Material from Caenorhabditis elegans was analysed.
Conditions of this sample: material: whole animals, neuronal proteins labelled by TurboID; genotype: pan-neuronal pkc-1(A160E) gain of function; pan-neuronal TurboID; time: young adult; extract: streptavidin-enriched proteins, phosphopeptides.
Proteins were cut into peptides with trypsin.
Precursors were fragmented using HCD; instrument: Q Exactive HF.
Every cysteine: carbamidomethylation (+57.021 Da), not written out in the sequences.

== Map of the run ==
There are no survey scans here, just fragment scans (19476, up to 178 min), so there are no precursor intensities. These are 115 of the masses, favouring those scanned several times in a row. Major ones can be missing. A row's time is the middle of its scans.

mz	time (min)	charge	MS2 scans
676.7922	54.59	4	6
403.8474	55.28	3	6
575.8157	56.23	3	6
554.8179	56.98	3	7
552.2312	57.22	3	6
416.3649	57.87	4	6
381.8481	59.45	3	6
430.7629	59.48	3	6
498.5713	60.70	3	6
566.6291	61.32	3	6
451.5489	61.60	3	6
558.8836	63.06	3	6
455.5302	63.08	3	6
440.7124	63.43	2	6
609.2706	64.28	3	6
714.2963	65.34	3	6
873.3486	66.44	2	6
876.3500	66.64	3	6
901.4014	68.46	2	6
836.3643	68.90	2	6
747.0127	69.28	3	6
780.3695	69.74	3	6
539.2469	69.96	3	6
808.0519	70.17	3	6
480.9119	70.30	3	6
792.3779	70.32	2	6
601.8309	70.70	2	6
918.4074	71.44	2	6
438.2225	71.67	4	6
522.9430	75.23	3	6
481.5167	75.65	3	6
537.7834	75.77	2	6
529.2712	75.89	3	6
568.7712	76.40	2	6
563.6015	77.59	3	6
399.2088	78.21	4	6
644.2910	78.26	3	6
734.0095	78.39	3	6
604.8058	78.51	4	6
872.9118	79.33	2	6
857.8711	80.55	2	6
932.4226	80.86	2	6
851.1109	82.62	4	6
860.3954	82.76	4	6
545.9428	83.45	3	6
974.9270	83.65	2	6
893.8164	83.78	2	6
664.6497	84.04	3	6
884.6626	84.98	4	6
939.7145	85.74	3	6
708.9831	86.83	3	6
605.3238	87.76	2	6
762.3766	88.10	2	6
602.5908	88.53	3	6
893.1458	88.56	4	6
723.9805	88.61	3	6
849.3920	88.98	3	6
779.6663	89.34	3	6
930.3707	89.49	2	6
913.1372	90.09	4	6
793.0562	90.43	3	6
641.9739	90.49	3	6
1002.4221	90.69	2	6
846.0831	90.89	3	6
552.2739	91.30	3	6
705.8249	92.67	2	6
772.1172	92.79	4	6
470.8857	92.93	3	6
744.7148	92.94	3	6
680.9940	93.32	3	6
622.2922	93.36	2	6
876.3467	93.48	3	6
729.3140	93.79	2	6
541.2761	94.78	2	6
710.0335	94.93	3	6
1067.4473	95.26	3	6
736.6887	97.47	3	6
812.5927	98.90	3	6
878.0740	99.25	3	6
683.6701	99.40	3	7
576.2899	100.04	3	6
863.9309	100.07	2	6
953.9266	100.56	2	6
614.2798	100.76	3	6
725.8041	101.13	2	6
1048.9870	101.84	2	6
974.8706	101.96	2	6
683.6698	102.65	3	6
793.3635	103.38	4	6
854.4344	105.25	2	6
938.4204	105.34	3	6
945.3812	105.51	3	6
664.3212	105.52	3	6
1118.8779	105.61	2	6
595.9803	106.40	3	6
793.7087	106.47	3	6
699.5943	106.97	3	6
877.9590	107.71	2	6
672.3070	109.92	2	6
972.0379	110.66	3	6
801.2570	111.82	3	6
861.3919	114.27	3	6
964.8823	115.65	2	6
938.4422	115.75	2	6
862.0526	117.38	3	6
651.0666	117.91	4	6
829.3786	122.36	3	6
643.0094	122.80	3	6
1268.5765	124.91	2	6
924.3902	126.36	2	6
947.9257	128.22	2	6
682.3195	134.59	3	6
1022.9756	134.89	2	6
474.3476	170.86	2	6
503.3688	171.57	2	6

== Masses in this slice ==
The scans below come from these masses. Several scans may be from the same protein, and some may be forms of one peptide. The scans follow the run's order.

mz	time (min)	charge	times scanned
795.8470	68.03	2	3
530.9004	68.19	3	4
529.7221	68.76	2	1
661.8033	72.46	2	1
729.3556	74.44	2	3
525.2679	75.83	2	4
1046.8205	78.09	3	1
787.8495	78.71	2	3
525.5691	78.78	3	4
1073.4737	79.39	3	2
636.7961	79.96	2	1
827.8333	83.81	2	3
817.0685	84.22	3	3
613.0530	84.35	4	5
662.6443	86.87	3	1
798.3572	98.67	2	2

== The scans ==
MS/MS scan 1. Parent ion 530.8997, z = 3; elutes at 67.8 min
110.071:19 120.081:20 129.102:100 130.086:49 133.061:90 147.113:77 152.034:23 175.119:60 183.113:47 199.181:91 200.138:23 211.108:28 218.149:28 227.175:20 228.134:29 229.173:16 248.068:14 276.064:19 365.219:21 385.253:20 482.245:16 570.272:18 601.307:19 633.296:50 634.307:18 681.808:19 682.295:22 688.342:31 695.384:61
Top hit: INS(+79.97)GGM(+15.99)SPEKEFAK - 50%; INSGGM(+15.99)S(+79.97)PEKEFAK - 40%
Source protein: AO13 ankyrin (unc-44, Q17343)
Fragment assignments (first sequence):
  120.08 immonium F
  129.10 y1-H2O
  130.09 y1-NH3
  147.11 y1
  183.11 y3^2+
  200.14 a2
  211.11 b2-NH3
  218.15 y2
  228.13 b2
  365.22 y3
  570.27 y10^2+
  633.30 y12-H3PO4^2+

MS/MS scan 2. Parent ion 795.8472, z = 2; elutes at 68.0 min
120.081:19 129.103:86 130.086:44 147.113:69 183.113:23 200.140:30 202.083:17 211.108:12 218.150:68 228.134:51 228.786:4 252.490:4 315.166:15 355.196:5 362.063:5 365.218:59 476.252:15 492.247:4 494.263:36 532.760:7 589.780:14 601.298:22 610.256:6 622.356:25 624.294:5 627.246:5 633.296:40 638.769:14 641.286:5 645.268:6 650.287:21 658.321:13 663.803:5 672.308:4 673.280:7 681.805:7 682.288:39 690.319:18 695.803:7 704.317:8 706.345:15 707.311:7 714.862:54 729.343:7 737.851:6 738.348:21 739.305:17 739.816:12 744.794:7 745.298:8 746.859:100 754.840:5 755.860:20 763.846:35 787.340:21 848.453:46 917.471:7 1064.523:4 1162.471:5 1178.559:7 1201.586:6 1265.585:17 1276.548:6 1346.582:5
Top hit: INSGGM(+15.99)S(+79.97)PEKEFAK - 99%
Source protein: AO13 ankyrin (unc-44, Q17343)
Fragment assignments:
  120.08 immonium F
  129.10 y1-H2O
  130.09 y1-NH3
  147.11 y1
  200.14 a2
  202.08 int NS
  211.11 b2-NH3
  218.15 y2
  228.13 b2
  315.17 b3
  355.20 int PEK
  365.22 y3
  476.25 y4-H2O
  494.26 y4
  532.76 y9-H3PO4^2+
  589.78 y11-H3PO4^2+
  610.26 y10^2+
  622.36 y5
  633.30 y12-H3PO4^2+
  638.77 y11^2+
  645.27 b7-H3PO4
  650.29 y12-CH4SO^2+
  673.28 y12-H2O^2+
  682.29 y12^2+
  690.32 y13-H3PO4^2+
  707.31 y13-CH4SO^2+
  739.31 y13^2+
  746.86 prec-H3PO4^2+
  763.85 prec-CH4SO^2+
  787.34 prec-NH3^2+
  848.45 y7
  917.47 y8-H3PO4
  1162.47 b11-CH4SO
  1178.56 y11-H3PO4
  1265.59 y12-H3PO4

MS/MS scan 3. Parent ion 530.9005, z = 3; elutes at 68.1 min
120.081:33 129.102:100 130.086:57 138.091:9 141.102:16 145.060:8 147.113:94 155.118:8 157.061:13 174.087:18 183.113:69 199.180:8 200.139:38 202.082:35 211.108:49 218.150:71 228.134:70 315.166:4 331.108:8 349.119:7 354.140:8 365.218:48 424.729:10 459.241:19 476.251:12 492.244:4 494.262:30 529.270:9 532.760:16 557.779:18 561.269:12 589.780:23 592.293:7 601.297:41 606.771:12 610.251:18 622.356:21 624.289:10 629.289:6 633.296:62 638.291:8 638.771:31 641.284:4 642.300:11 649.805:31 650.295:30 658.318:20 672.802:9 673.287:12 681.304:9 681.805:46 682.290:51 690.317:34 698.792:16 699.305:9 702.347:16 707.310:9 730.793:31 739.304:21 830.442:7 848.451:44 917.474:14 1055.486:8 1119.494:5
Same neutral mass as scan 2, at another charge and at about the same time. Shared peaks include that scan's y3, y4, y5, y7, y10^2+, y11^2+, y12^2+ and y13^2+.
Top hit: INSGGM(+15.99)S(+79.97)PEKEFAK - 99%
Source protein: AO13 ankyrin (unc-44, Q17343)
Fragment assignments:
  120.08 immonium F
  129.10 y1-H2O
  130.09 y1-NH3
  145.06 int SG
  147.11 y1
  174.09 int NS-CO
  183.11 y3^2+
  200.14 a2
  202.08 int NS
  211.11 b2-NH3
  218.15 y2
  228.13 b2
  315.17 b3
  349.12 int SGGM(+15.99)
  365.22 y3
  424.73 y7^2+
  459.24 y8-H3PO4^2+
  476.25 y4-H2O
  494.26 y4
  532.76 y9-H3PO4^2+
  561.27 y10-H3PO4^2+
  589.78 y11-H3PO4^2+
  606.77 y11-CH4SO^2+
  610.25 y10^2+
  622.36 y5
  633.30 y12-H3PO4^2+
  638.29 b12-H3PO4^2+
  638.77 y11^2+
  682.29 y12^2+
  690.32 y13-H3PO4^2+
  702.35 int PEKEFA
  707.31 y13-CH4SO^2+
  730.79 y13-NH3^2+
  739.30 y13^2+
  830.44 y7-H2O
  848.45 y7
  917.47 y8-H3PO4

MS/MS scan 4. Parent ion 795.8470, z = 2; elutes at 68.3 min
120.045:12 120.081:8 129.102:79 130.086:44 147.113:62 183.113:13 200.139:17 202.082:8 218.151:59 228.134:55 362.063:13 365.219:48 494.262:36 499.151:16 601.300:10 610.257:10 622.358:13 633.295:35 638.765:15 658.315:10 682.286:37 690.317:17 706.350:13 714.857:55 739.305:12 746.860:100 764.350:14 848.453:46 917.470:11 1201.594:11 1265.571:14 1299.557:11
Same neutral mass as scan 3, in a different charge state and at about the same time. Recurring here: that scan's y3, y4, y5, y7, y10^2+, y11^2+, y12^2+ and y13^2+.
Top hit: INSGGM(+15.99)S(+79.97)PEKEFAK - 99%
Source protein: AO13 ankyrin (unc-44, Q17343)
Fragment assignments:
  120.08 immonium F
  129.10 y1-H2O
  130.09 y1-NH3
  147.11 y1
  200.14 a2
  202.08 int NS
  218.15 y2
  228.13 b2
  365.22 y3
  494.26 y4
  610.26 y10^2+
  622.36 y5
  633.30 y12-H3PO4^2+
  638.77 y11^2+
  682.29 y12^2+
  690.32 y13-H3PO4^2+
  739.31 y13^2+
  746.86 prec-H3PO4^2+
  848.45 y7
  917.47 y8-H3PO4
  1265.57 y12-H3PO4
  1299.56 y12-CH4SO

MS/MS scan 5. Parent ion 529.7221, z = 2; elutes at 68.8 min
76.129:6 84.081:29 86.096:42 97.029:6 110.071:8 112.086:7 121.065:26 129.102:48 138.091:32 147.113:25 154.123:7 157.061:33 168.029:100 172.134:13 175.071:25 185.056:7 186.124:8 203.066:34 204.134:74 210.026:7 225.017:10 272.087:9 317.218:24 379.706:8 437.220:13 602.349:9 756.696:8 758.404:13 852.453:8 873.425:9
Top hit: SDS(+79.97)SGDLIGK - 70%; SDSS(+79.97)GDLIGK - 30%
Source protein: Gamma-aminobutyric acid type B receptor subunit 2 (gbb-2, G5ECB2)
Fragment assignments (first sequence):
  84.08 immonium K-NH3
  86.10 immonium L/I
  129.10 y1-H2O
  147.11 y1
  175.07 a2
  185.06 b2-H2O
  186.12 y2-H2O
  203.07 b2
  204.13 y2
  272.09 b3-H3PO4
  317.22 y3
  379.71 y8-H3PO4^2+
  437.22 y9-H3PO4^2+
  602.35 y6
  758.40 y8-H3PO4
  873.43 y9-H3PO4

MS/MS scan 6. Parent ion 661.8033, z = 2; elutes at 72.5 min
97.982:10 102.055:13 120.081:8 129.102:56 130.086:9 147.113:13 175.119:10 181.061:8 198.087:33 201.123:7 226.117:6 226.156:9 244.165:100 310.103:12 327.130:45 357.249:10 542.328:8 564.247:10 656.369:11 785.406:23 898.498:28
Top hit: S(+79.97)QELENGGAIPK - 99%
Source protein: AO13 ankyrin (unc-44, Q17343)
Fragment assignments:
  102.06 immonium E
  129.10 y1-H2O
  130.09 y1-NH3
  147.11 y1
  198.09 b2-H3PO4
  226.16 y2-H2O
  244.17 y2
  327.13 b3-H3PO4
  357.25 y3
  542.33 y6
  656.37 y7
  898.50 y9

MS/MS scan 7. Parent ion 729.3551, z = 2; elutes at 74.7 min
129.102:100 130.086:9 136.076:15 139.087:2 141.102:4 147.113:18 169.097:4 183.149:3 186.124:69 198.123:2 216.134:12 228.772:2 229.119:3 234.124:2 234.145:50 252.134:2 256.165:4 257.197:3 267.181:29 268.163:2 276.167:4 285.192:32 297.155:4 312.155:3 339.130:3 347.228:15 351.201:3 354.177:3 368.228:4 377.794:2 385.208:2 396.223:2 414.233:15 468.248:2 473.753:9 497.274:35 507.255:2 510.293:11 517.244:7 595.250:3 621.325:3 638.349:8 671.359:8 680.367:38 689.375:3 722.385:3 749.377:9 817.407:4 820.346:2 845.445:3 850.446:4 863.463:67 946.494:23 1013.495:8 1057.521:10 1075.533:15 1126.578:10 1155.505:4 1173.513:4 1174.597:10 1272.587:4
Top hit: GKVET(+79.97)PQQYLSK - 99%
Source protein: Major facilitator superfamily (MFS) profile domain-containing protein (mct-3, Q93896)
Fragment assignments:
  129.10 y1-H2O
  130.09 y1-NH3
  136.08 immonium Y
  147.11 y1
  169.10 b2-NH3
  186.12 b2
  216.13 y2-H2O
  229.12 int VE
  234.15 y2
  257.20 a3
  267.18 b3-H2O
  268.16 b3-NH3
  285.19 b3
  347.23 y3
  354.18 int PQQ
  396.22 b4-H2O
  414.23 b4
  473.75 y8-H3PO4^2+
  497.27 b5-H3PO4
  507.26 b9-H3PO4^2+
  510.29 y4
  517.24 int PQQY
  595.25 b5
  621.33 y5-NH3
  638.35 y5
  680.37 prec-H3PO4^2+
  722.39 b7-H3PO4
  749.38 y6-NH3
  845.45 y7-H2O
  850.45 b8-H3PO4
  863.46 y7
  946.49 y8-H3PO4
  1013.50 b9-H3PO4
  1075.53 y9-H3PO4
  1126.58 b10-H3PO4
  1155.51 y9-H2O
  1173.51 y9
  1272.59 y10

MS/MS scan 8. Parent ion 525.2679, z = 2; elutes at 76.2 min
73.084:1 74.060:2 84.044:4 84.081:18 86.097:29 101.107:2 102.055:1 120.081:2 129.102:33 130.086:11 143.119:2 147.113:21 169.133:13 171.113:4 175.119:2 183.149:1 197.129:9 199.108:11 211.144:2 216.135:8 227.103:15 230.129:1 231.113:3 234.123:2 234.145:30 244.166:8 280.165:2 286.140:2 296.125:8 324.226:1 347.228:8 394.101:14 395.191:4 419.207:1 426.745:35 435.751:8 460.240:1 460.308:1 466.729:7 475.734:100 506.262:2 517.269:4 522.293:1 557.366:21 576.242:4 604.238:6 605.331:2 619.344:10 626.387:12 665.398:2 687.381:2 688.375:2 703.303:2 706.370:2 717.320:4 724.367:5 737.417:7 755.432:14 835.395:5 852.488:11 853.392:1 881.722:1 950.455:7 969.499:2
Top hit: VPES(+79.97)PLLSK - 99%
Source protein: Major facilitator superfamily (MFS) profile domain-containing protein (mct-3, Q93896)
Fragment assignments:
  84.04 immonium E-H2O
  84.08 immonium K-NH3
  86.10 immonium L/I
  101.11 immonium K
  102.06 immonium E
  129.10 y1-H2O
  130.09 y1-NH3
  147.11 y1
  169.13 a2
  183.15 int PL-CO
  197.13 b2
  199.11 int PE-CO
  211.14 int PL
  216.14 y2-H2O
  227.10 int PE
  234.15 y2
  324.23 int PLL
  347.23 y3
  394.10 int PES(+79.97)
  395.19 b4-H3PO4
  426.75 y8-H3PO4^2+
  460.31 y4
  466.73 y8-H2O^2+
  475.73 y8^2+
  557.37 y5
  604.24 int PES(+79.97)PL
  605.33 b6-H3PO4
  626.39 y6-H3PO4
  703.30 b6
  717.32 int PES(+79.97)PLL
  724.37 y6
  755.43 y7-H3PO4
  835.40 y7-H2O
  852.49 y8-H3PO4
  950.46 y8

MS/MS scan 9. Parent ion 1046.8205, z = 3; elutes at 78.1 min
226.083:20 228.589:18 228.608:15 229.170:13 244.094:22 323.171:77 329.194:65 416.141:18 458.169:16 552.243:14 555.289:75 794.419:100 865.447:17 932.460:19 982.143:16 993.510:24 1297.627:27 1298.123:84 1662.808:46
Top hit: (+42.01)-SNEGDPPQPQQQQPESQEVQAPAAPEPGR - 90%
Source protein: AO13 ankyrin (unc-44, Q17343)
Fragment assignments:
  226.08 b2-H2O
  244.09 b2
  323.17 int PPQ
  329.19 y3
  416.14 int NEGD
  555.29 y5
  794.42 y8
  865.45 y9
  993.51 y10
  1297.63 y24^2+
  1662.81 y16

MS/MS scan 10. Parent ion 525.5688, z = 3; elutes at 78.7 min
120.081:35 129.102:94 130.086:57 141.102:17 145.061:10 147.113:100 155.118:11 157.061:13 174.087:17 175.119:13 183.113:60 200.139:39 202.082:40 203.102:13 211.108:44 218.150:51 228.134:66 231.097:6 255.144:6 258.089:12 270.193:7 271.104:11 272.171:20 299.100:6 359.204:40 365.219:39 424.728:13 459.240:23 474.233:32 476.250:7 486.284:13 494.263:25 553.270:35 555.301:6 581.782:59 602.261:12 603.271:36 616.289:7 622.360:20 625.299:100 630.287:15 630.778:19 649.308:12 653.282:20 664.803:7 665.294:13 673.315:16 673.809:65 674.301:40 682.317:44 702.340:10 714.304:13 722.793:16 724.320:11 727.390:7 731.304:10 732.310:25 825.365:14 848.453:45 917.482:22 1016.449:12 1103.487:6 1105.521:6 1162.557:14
Against scan 4, the neutral mass is about 15.99 Da lighter. The peaks in common include that scan's b2, y1, y2, y3, y4, y5 and y7. Moved by the same mass, divided by the ion's charge: scan 4's y10^2+ to 602.26, y11^2+ to 630.78, y13^2+ to 731.30.
Top hit: INSGGMS(+79.97)PEKEFAK - 99%
Source protein: AO13 ankyrin (unc-44, Q17343)
Fragment assignments:
  120.08 immonium F
  129.10 y1-H2O
  130.09 y1-NH3
  145.06 int SG
  147.11 y1
  174.09 int NS-CO
  183.11 y3^2+
  200.14 a2
  202.08 int NS
  211.11 b2-NH3
  218.15 y2
  228.13 b2
  365.22 y3
  424.73 y7^2+
  459.24 y8-H3PO4^2+
  476.25 y4-H2O
  494.26 y4
  553.27 y10-H3PO4^2+
  581.78 y11-H3PO4^2+
  602.26 y10^2+
  622.36 y5
  625.30 y12-H3PO4^2+
  630.29 b12-H3PO4^2+
  630.78 y11^2+
  682.32 y13-H3PO4^2+
  722.79 y13-NH3^2+
  731.30 y13^2+
  848.45 y7
  917.48 y8-H3PO4
  1105.52 y10-H3PO4
  1162.56 y11-H3PO4

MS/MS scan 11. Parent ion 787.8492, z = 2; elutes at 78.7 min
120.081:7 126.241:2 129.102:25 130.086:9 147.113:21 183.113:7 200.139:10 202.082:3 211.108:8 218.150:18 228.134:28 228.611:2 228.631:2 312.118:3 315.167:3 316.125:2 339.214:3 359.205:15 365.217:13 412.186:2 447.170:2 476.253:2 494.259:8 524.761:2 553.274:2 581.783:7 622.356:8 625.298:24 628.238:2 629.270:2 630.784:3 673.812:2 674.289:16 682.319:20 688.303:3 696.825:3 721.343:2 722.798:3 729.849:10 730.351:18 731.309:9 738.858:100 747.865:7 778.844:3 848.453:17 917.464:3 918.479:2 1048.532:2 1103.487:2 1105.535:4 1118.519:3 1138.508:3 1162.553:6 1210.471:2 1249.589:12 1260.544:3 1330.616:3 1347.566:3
The same neutral mass as scan 10, in a different charge state and at about the same time. Shared peaks include that scan's b2, y1, y2, y3, y4, y5, y7 and y13^2+.
Top hit: INSGGMS(+79.97)PEKEFAK - 99%
Source protein: AO13 ankyrin (unc-44, Q17343)
Fragment assignments:
  120.08 immonium F
  129.10 y1-H2O
  130.09 y1-NH3
  147.11 y1
  200.14 a2
  202.08 int NS
  211.11 b2-NH3
  218.15 y2
  228.13 b2
  315.17 b3
  316.13 int NSGG
  365.22 y3
  412.19 b5-NH3
  476.25 y4-H2O
  494.26 y4
  524.76 y9-H3PO4^2+
  553.27 y10-H3PO4^2+
  581.78 y11-H3PO4^2+
  622.36 y5
  625.30 y12-H3PO4^2+
  629.27 b7-H3PO4
  674.29 y12^2+
  682.32 y13-H3PO4^2+
  722.80 y13-NH3^2+
  731.31 y13^2+
  738.86 prec-H3PO4^2+
  778.84 prec-H2O^2+
  848.45 y7
  1105.54 y10-H3PO4
  1162.55 y11-H3PO4
  1249.59 y12-H3PO4
  1260.54 y11
  1330.62 b13-H3PO4
  1347.57 y12

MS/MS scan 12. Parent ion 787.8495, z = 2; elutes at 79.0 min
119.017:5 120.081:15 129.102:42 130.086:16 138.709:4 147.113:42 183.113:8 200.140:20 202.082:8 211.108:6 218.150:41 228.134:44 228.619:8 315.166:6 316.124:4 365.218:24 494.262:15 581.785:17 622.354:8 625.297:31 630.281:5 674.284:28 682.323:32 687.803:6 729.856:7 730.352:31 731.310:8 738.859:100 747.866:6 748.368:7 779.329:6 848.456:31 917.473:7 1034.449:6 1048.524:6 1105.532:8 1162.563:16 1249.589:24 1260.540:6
Same neutral mass as scan 10, in a different charge state and at about the same time. Recurring here: that scan's b2, y1, y2, y3, y4, y5, y7 and y13^2+.
Top hit: INSGGMS(+79.97)PEKEFAK - 99%
Source protein: AO13 ankyrin (unc-44, Q17343)
Fragment assignments:
  120.08 immonium F
  129.10 y1-H2O
  130.09 y1-NH3
  147.11 y1
  200.14 a2
  202.08 int NS
  211.11 b2-NH3
  218.15 y2
  228.13 b2
  315.17 b3
  316.12 int NSGG
  365.22 y3
  494.26 y4
  581.79 y11-H3PO4^2+
  622.35 y5
  625.30 y12-H3PO4^2+
  630.28 b12-H3PO4^2+
  674.28 y12^2+
  682.32 y13-H3PO4^2+
  731.31 y13^2+
  738.86 prec-H3PO4^2+
  779.33 prec-NH3^2+
  848.46 y7
  917.47 y8-H3PO4
  1048.52 y9-H3PO4
  1105.53 y10-H3PO4
  1162.56 y11-H3PO4
  1249.59 y12-H3PO4
  1260.54 y11

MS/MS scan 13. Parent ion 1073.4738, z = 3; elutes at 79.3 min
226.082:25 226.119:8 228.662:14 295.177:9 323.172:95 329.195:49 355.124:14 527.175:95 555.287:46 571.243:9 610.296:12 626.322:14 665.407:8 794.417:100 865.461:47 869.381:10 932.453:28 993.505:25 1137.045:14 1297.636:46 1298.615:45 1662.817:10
Compared with scan 9, this peptide measures about 79.96 Da heavier. Shared peaks include that scan's y3, y5, y8, y9, y10, y16 and y24^2+.
Top hit: (+42.01)-S(+79.97)NEGDPPQPQQQQPESQEVQAPAAPEPGR - 90%
Source protein: AO13 ankyrin (unc-44, Q17343)
Fragment assignments:
  226.08 b2-H3PO4
  226.12 int PQ
  323.17 int PPQ
  329.20 y3
  355.12 b3-H3PO4
  527.18 b5-H3PO4
  555.29 y5
  610.30 int PQQQQ
  626.32 y6
  794.42 y8
  865.46 y9
  993.51 y10
  1297.64 y24^2+
  1662.82 y16

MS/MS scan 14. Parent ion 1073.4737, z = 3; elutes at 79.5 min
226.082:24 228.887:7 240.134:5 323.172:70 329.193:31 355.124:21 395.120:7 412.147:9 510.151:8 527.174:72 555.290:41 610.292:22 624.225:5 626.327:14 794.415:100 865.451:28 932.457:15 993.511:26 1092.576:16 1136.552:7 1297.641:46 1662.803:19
The same precursor as scan 13 and at about the same time. Recurring here: that scan's y3, y5, y6, y8, y9, y10, y16 and y24^2+.
Top hit: (+42.01)-S(+79.97)NEGDPPQPQQQQPESQEVQAPAAPEPGR - 99%
Source protein: AO13 ankyrin (unc-44, Q17343)
Fragment assignments:
  226.08 b2-H3PO4
  240.13 int APA
  323.17 int PPQ
  329.19 y3
  355.12 b3-H3PO4
  412.15 b4-H3PO4
  527.17 b5-H3PO4
  555.29 y5
  610.29 int PQQQQ
  624.23 b6-H3PO4
  626.33 y6
  794.42 y8
  865.45 y9
  993.51 y10
  1092.58 y11
  1136.55 y21^2+
  1297.64 y24^2+
  1662.80 y16

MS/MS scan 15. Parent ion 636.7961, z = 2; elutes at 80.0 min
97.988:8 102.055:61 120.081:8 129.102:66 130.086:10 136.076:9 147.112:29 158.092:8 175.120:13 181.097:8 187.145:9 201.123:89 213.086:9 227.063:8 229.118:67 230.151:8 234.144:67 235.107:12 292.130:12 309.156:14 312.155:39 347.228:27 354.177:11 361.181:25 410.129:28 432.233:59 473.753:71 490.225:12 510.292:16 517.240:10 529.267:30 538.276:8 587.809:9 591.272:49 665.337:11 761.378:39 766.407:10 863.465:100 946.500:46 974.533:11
Against scan 7, the neutral mass is about 185.12 Da lighter. Shared peaks include scan 7's y1, y2, y3, y4 and y7. Moved by the same mass: that scan's b4 to 229.12 (b2 here), b5 to 410.13 (b3 here).
Top hit: VET(+79.97)PQQYLSK - 99%
Source protein: Major facilitator superfamily (MFS) profile domain-containing protein (mct-3, Q93896)
Fragment assignments:
  102.06 immonium E
  129.10 y1-H2O
  130.09 y1-NH3
  136.08 immonium Y
  147.11 y1
  201.12 a2
  229.12 b2
  234.14 y2
  292.13 int QY
  312.16 b3-H3PO4
  347.23 y3
  354.18 int PQQ
  410.13 b3
  432.23 y7^2+
  473.75 y8-H3PO4^2+
  510.29 y4
  517.24 int PQQY
  538.28 y9-H3PO4^2+
  587.81 prec-H3PO4^2+
  766.41 y6
  863.47 y7
  946.50 y8-H3PO4

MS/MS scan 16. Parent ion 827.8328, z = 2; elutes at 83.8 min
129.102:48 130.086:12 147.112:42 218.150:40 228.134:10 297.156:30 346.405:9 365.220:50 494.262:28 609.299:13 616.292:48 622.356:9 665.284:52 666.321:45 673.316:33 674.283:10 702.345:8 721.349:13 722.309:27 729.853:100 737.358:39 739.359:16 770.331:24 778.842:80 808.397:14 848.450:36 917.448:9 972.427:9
Against scan 10, this peptide measures about 79.97 Da heavier. Shared peaks include scan 10's b2, y1, y2, y3, y4, y5 and y7.
Top hit: INS(+79.97)GGMS(+79.97)PEKEFAK - 99%
Source protein: AO13 ankyrin (unc-44, Q17343)
Fragment assignments:
  129.10 y1-H2O
  130.09 y1-NH3
  147.11 y1
  218.15 y2
  228.13 b2
  297.16 b3-H3PO4
  365.22 y3
  494.26 y4
  622.36 y5
  665.28 y12-H3PO4^2+
  702.35 int PEKEFA
  722.31 y13-H3PO4^2+
  778.84 prec-H3PO4^2+
  848.45 y7

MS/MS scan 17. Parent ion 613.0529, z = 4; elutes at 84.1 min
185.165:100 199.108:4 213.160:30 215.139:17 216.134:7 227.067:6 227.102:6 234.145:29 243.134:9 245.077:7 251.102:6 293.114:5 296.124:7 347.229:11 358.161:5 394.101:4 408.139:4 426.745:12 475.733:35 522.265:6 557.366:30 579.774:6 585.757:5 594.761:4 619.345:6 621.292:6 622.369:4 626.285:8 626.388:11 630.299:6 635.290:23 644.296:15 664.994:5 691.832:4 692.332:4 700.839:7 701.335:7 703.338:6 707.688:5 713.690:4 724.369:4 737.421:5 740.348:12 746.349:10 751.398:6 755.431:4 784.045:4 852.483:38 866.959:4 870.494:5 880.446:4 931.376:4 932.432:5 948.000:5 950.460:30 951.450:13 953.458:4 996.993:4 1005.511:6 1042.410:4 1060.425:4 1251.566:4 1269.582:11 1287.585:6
Against scan 8, this peptide measures about 1399.66 Da heavier. Recurring here: that scan's y2, y3, y5, y6, y8 and y8^2+.
Top hit: VLEDYEEHKEKVPES(+79.97)PLLSK - 99%
Source protein: Major facilitator superfamily (MFS) profile domain-containing protein (mct-3, Q93896)
Fragment assignments:
  185.17 a2
  199.11 int PE-CO
  213.16 b2
  215.14 int LE-CO
  216.13 y2-H2O
  227.07 int ED-H2O
  227.10 int PE
  234.15 y2
  243.13 int LE
  245.08 int ED
  293.11 int YE
  347.23 y3
  358.16 int LED
  394.10 int PES(+79.97)
  408.14 int EDY
  426.75 y8-H3PO4^2+
  475.73 y8^2+
  557.37 y5
  626.39 y6-H3PO4
  664.99 y16^3+
  691.83 b11-H2O^2+
  692.33 b11-NH3^2+
  700.84 b11^2+
  701.34 b11^2+ M+1
  703.34 y17^3+
  724.37 y6
  737.42 y13-H3PO4^2+
  746.35 y18^3+
  755.43 y7-H3PO4
  784.05 y19^3+
  852.48 y8-H3PO4
  948.00 y16-H3PO4^2+
  950.46 y8
  996.99 y16^2+
  1005.51 y17-H3PO4^2+

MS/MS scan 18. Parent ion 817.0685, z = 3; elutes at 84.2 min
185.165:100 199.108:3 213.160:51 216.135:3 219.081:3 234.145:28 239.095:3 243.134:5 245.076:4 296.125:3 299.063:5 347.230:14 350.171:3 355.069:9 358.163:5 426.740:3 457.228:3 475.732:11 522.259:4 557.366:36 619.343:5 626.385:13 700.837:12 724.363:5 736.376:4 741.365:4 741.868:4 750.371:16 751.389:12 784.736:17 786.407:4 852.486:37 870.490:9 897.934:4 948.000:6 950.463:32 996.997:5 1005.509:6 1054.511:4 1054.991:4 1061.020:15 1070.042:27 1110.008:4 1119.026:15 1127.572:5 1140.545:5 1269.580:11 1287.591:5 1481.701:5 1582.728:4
Same neutral mass as scan 17, in a different charge state and at about the same time. The peaks in common include that scan's b11^2+, y2, y3, y5, y6, y8, y8^2+ and y16^2+.
Top hit: VLEDYEEHKEKVPES(+79.97)PLLSK - 99%
Source protein: Major facilitator superfamily (MFS) profile domain-containing protein (mct-3, Q93896)
Fragment assignments:
  185.17 a2
  213.16 b2
  216.14 y2-H2O
  234.15 y2
  243.13 int LE
  245.08 int ED
  347.23 y3
  358.16 int LED
  426.74 y8-H3PO4^2+
  457.23 b4
  475.73 y8^2+
  557.37 y5
  626.39 y6-H3PO4
  700.84 b11^2+
  724.36 y6
  741.37 b12-H2O^2+
  741.87 b12-NH3^2+
  750.37 b12^2+
  786.41 y13^2+
  852.49 y8-H3PO4
  897.93 b15-H3PO4^2+
  948.00 y16-H3PO4^2+
  950.46 y8
  997.00 y16^2+
  1005.51 y17-H3PO4^2+
  1054.51 y17^2+
  1070.04 y18-H3PO4^2+
  1110.01 y18-H2O^2+
  1119.03 y18^2+

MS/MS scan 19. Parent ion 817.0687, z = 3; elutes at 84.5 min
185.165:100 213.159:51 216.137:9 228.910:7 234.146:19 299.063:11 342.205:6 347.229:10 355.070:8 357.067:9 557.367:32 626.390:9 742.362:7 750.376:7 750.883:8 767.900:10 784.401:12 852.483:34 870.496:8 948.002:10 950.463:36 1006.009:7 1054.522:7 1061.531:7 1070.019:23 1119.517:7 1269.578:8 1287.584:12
The same precursor as scan 18 and at about the same time. Recurring here: that scan's b2, b12^2+, y2, y3, y5 and y8.
Top hit: VLEDYEEHKEKVPES(+79.97)PLLSK - 90%
Source protein: Major facilitator superfamily (MFS) profile domain-containing protein (mct-3, Q93896)
Fragment assignments:
  185.17 a2
  213.16 b2
  216.14 y2-H2O
  234.15 y2
  342.21 b3
  347.23 y3
  557.37 y5
  626.39 y6-H3PO4
  750.38 b12^2+
  750.88 b12^2+ M+1
  784.40 prec-H3PO4^3+
  852.48 y8-H3PO4
  948.00 y16-H3PO4^2+
  950.46 y8
  1070.02 y18-H3PO4^2+

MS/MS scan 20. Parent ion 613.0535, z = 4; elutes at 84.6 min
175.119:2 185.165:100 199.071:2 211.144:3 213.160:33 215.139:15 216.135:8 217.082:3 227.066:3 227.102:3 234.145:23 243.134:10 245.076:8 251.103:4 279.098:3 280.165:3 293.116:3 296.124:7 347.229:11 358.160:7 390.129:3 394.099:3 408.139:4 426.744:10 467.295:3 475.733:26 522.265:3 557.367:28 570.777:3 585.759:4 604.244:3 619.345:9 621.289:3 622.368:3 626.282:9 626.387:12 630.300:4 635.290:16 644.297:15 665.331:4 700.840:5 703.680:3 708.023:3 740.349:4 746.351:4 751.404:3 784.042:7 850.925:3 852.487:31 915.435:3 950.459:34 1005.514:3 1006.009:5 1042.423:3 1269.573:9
Same neutral mass as scan 19, at another charge and at about the same time. The peaks in common include scan 19's b2, y2, y3, y5 and y8.
Top hit: VLEDYEEHKEKVPES(+79.97)PLLSK - 99%
Source protein: Major facilitator superfamily (MFS) profile domain-containing protein (mct-3, Q93896)
Fragment assignments:
  185.17 a2
  211.14 int PL
  213.16 b2
  215.14 int LE-CO
  216.14 y2-H2O
  217.08 int ED-CO
  227.07 int ED-H2O
  227.10 int PE
  234.15 y2
  243.13 int LE
  245.08 int ED
  251.10 int DY-CO
  279.10 int DY
  293.12 int YE
  347.23 y3
  358.16 int LED
  390.13 int EDY-H2O
  394.10 int PES(+79.97)
  408.14 int EDY
  426.74 y8-H3PO4^2+
  475.73 y8^2+
  557.37 y5
  626.39 y6-H3PO4
  700.84 b11^2+
  746.35 y18^3+
  784.04 y19^3+
  852.49 y8-H3PO4
  950.46 y8
  1005.51 y17-H3PO4^2+
  1006.01 y17-H3PO4^2+ M+1

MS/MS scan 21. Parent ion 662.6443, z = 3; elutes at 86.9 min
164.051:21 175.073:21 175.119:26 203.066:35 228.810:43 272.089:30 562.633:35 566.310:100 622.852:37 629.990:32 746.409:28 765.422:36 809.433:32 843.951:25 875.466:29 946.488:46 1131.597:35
Top hit: SDS(+79.97)SGDLIGKAESENKLR - 60%; SDSS(+79.97)GDLIGKAESENKLR - 35%
Source protein: Gamma-aminobutyric acid type B receptor subunit 2 (gbb-2, G5ECB2)
Fragment assignments (first sequence):
  175.07 a2
  175.12 y1
  203.07 b2
  272.09 b3-H3PO4
  566.31 y10^2+
  622.85 y11^2+
  629.99 prec-H3PO4^3+
  746.41 y6
  765.42 y14^2+
  875.47 y7
  946.49 y8
  1131.60 y10

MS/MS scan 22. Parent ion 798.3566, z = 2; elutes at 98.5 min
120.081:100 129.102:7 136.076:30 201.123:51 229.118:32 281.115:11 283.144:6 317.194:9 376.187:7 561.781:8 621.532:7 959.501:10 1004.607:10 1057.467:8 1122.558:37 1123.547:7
Top hit: DIFYS(+79.97)GSTTNIAAR - 45%; DIFYSGS(+79.97)TTNIAAR - 25%; DIFYSGST(+79.97)TNIAAR - 10%; DIFYSGSTT(+79.97)NIAAR - 10%
Source protein: Major facilitator superfamily (MFS) profile domain-containing protein (mct-3, Q93896)
Fragment assignments (first sequence):
  120.08 immonium F
  136.08 immonium Y
  201.12 a2
  229.12 b2
  317.19 y3
  376.19 b3
  561.78 y11-H3PO4^2+
  959.50 y10-H3PO4
  1057.47 y10
  1122.56 y11-H3PO4

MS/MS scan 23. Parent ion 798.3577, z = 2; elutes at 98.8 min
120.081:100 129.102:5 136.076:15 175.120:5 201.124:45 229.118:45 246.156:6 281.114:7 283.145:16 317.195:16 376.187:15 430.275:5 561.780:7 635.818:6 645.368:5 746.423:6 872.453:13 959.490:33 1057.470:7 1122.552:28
Top hit: DIFYSGS(+79.97)TTNIAAR - 75%; DIFYS(+79.97)GSTTNIAAR - 10%; DIFYSGST(+79.97)TNIAAR - 5%
Source protein: Major facilitator superfamily (MFS) profile domain-containing protein (mct-3, Q93896)
Fragment assignments (first sequence):
  120.08 immonium F
  136.08 immonium Y
  175.12 y1
  201.12 a2
  229.12 b2
  246.16 y2
  317.20 y3
  376.19 b3
  430.28 y4
  561.78 y11-H3PO4^2+
  645.37 y6
  746.42 y7
  872.45 y9-H3PO4
  959.49 y10-H3PO4
  1057.47 y10
  1122.55 y11-H3PO4

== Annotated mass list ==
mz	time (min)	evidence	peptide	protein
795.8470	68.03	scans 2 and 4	INSGGM(+15.99)S(+79.97)PEKEFAK	unc-44
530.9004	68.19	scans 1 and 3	INSGGM(+15.99)S(+79.97)PEKEFAK	unc-44
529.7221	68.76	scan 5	SDS(+79.97)SGDLIGK (site uncertain)	gbb-2
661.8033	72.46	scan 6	S(+79.97)QELENGGAIPK	unc-44
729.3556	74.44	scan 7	GKVET(+79.97)PQQYLSK	mct-3
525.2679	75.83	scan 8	VPES(+79.97)PLLSK	mct-3
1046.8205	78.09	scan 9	(+42.01)-SNEGDPPQPQQQQPESQEVQAPAAPEPGR	unc-44
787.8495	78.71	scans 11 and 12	INSGGMS(+79.97)PEKEFAK	unc-44
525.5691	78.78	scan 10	INSGGMS(+79.97)PEKEFAK	unc-44
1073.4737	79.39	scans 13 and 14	(+42.01)-S(+79.97)NEGDPPQPQQQQPESQEVQAPAAPEPGR	unc-44
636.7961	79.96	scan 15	VET(+79.97)PQQYLSK	mct-3
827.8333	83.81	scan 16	INS(+79.97)GGMS(+79.97)PEKEFAK	unc-44
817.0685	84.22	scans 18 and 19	VLEDYEEHKEKVPES(+79.97)PLLSK	mct-3
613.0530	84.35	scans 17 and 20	VLEDYEEHKEKVPES(+79.97)PLLSK	mct-3
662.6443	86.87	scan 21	SDS(+79.97)SGDLIGKAESENKLR (site uncertain)	gbb-2
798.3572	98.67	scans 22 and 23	DIFYSGS(+79.97)TTNIAAR (site uncertain)	mct-3

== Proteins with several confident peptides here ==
- Scans 1, 2, 3, 4, 6, 9, 10, 11, 12, 13, 14 and 16: 3 peptides of AO13 ankyrin (unc-44, Q17343). These scans cover residues 2-30 and 888-913 of its 6994 residues.
- Scans 5 and 21: 2 peptides of Gamma-aminobutyric acid type B receptor subunit 2 (gbb-2, G5ECB2). These scans cover residues 737-754 of its 842 residues.
- Scans 7, 8, 15, 17, 18, 19, 20, 22 and 23: 5 peptides of Major facilitator superfamily (MFS) profile domain-containing protein (mct-3, Q93896). These scans cover residues 234-253, 301-314 and 336-347 of its 596 residues.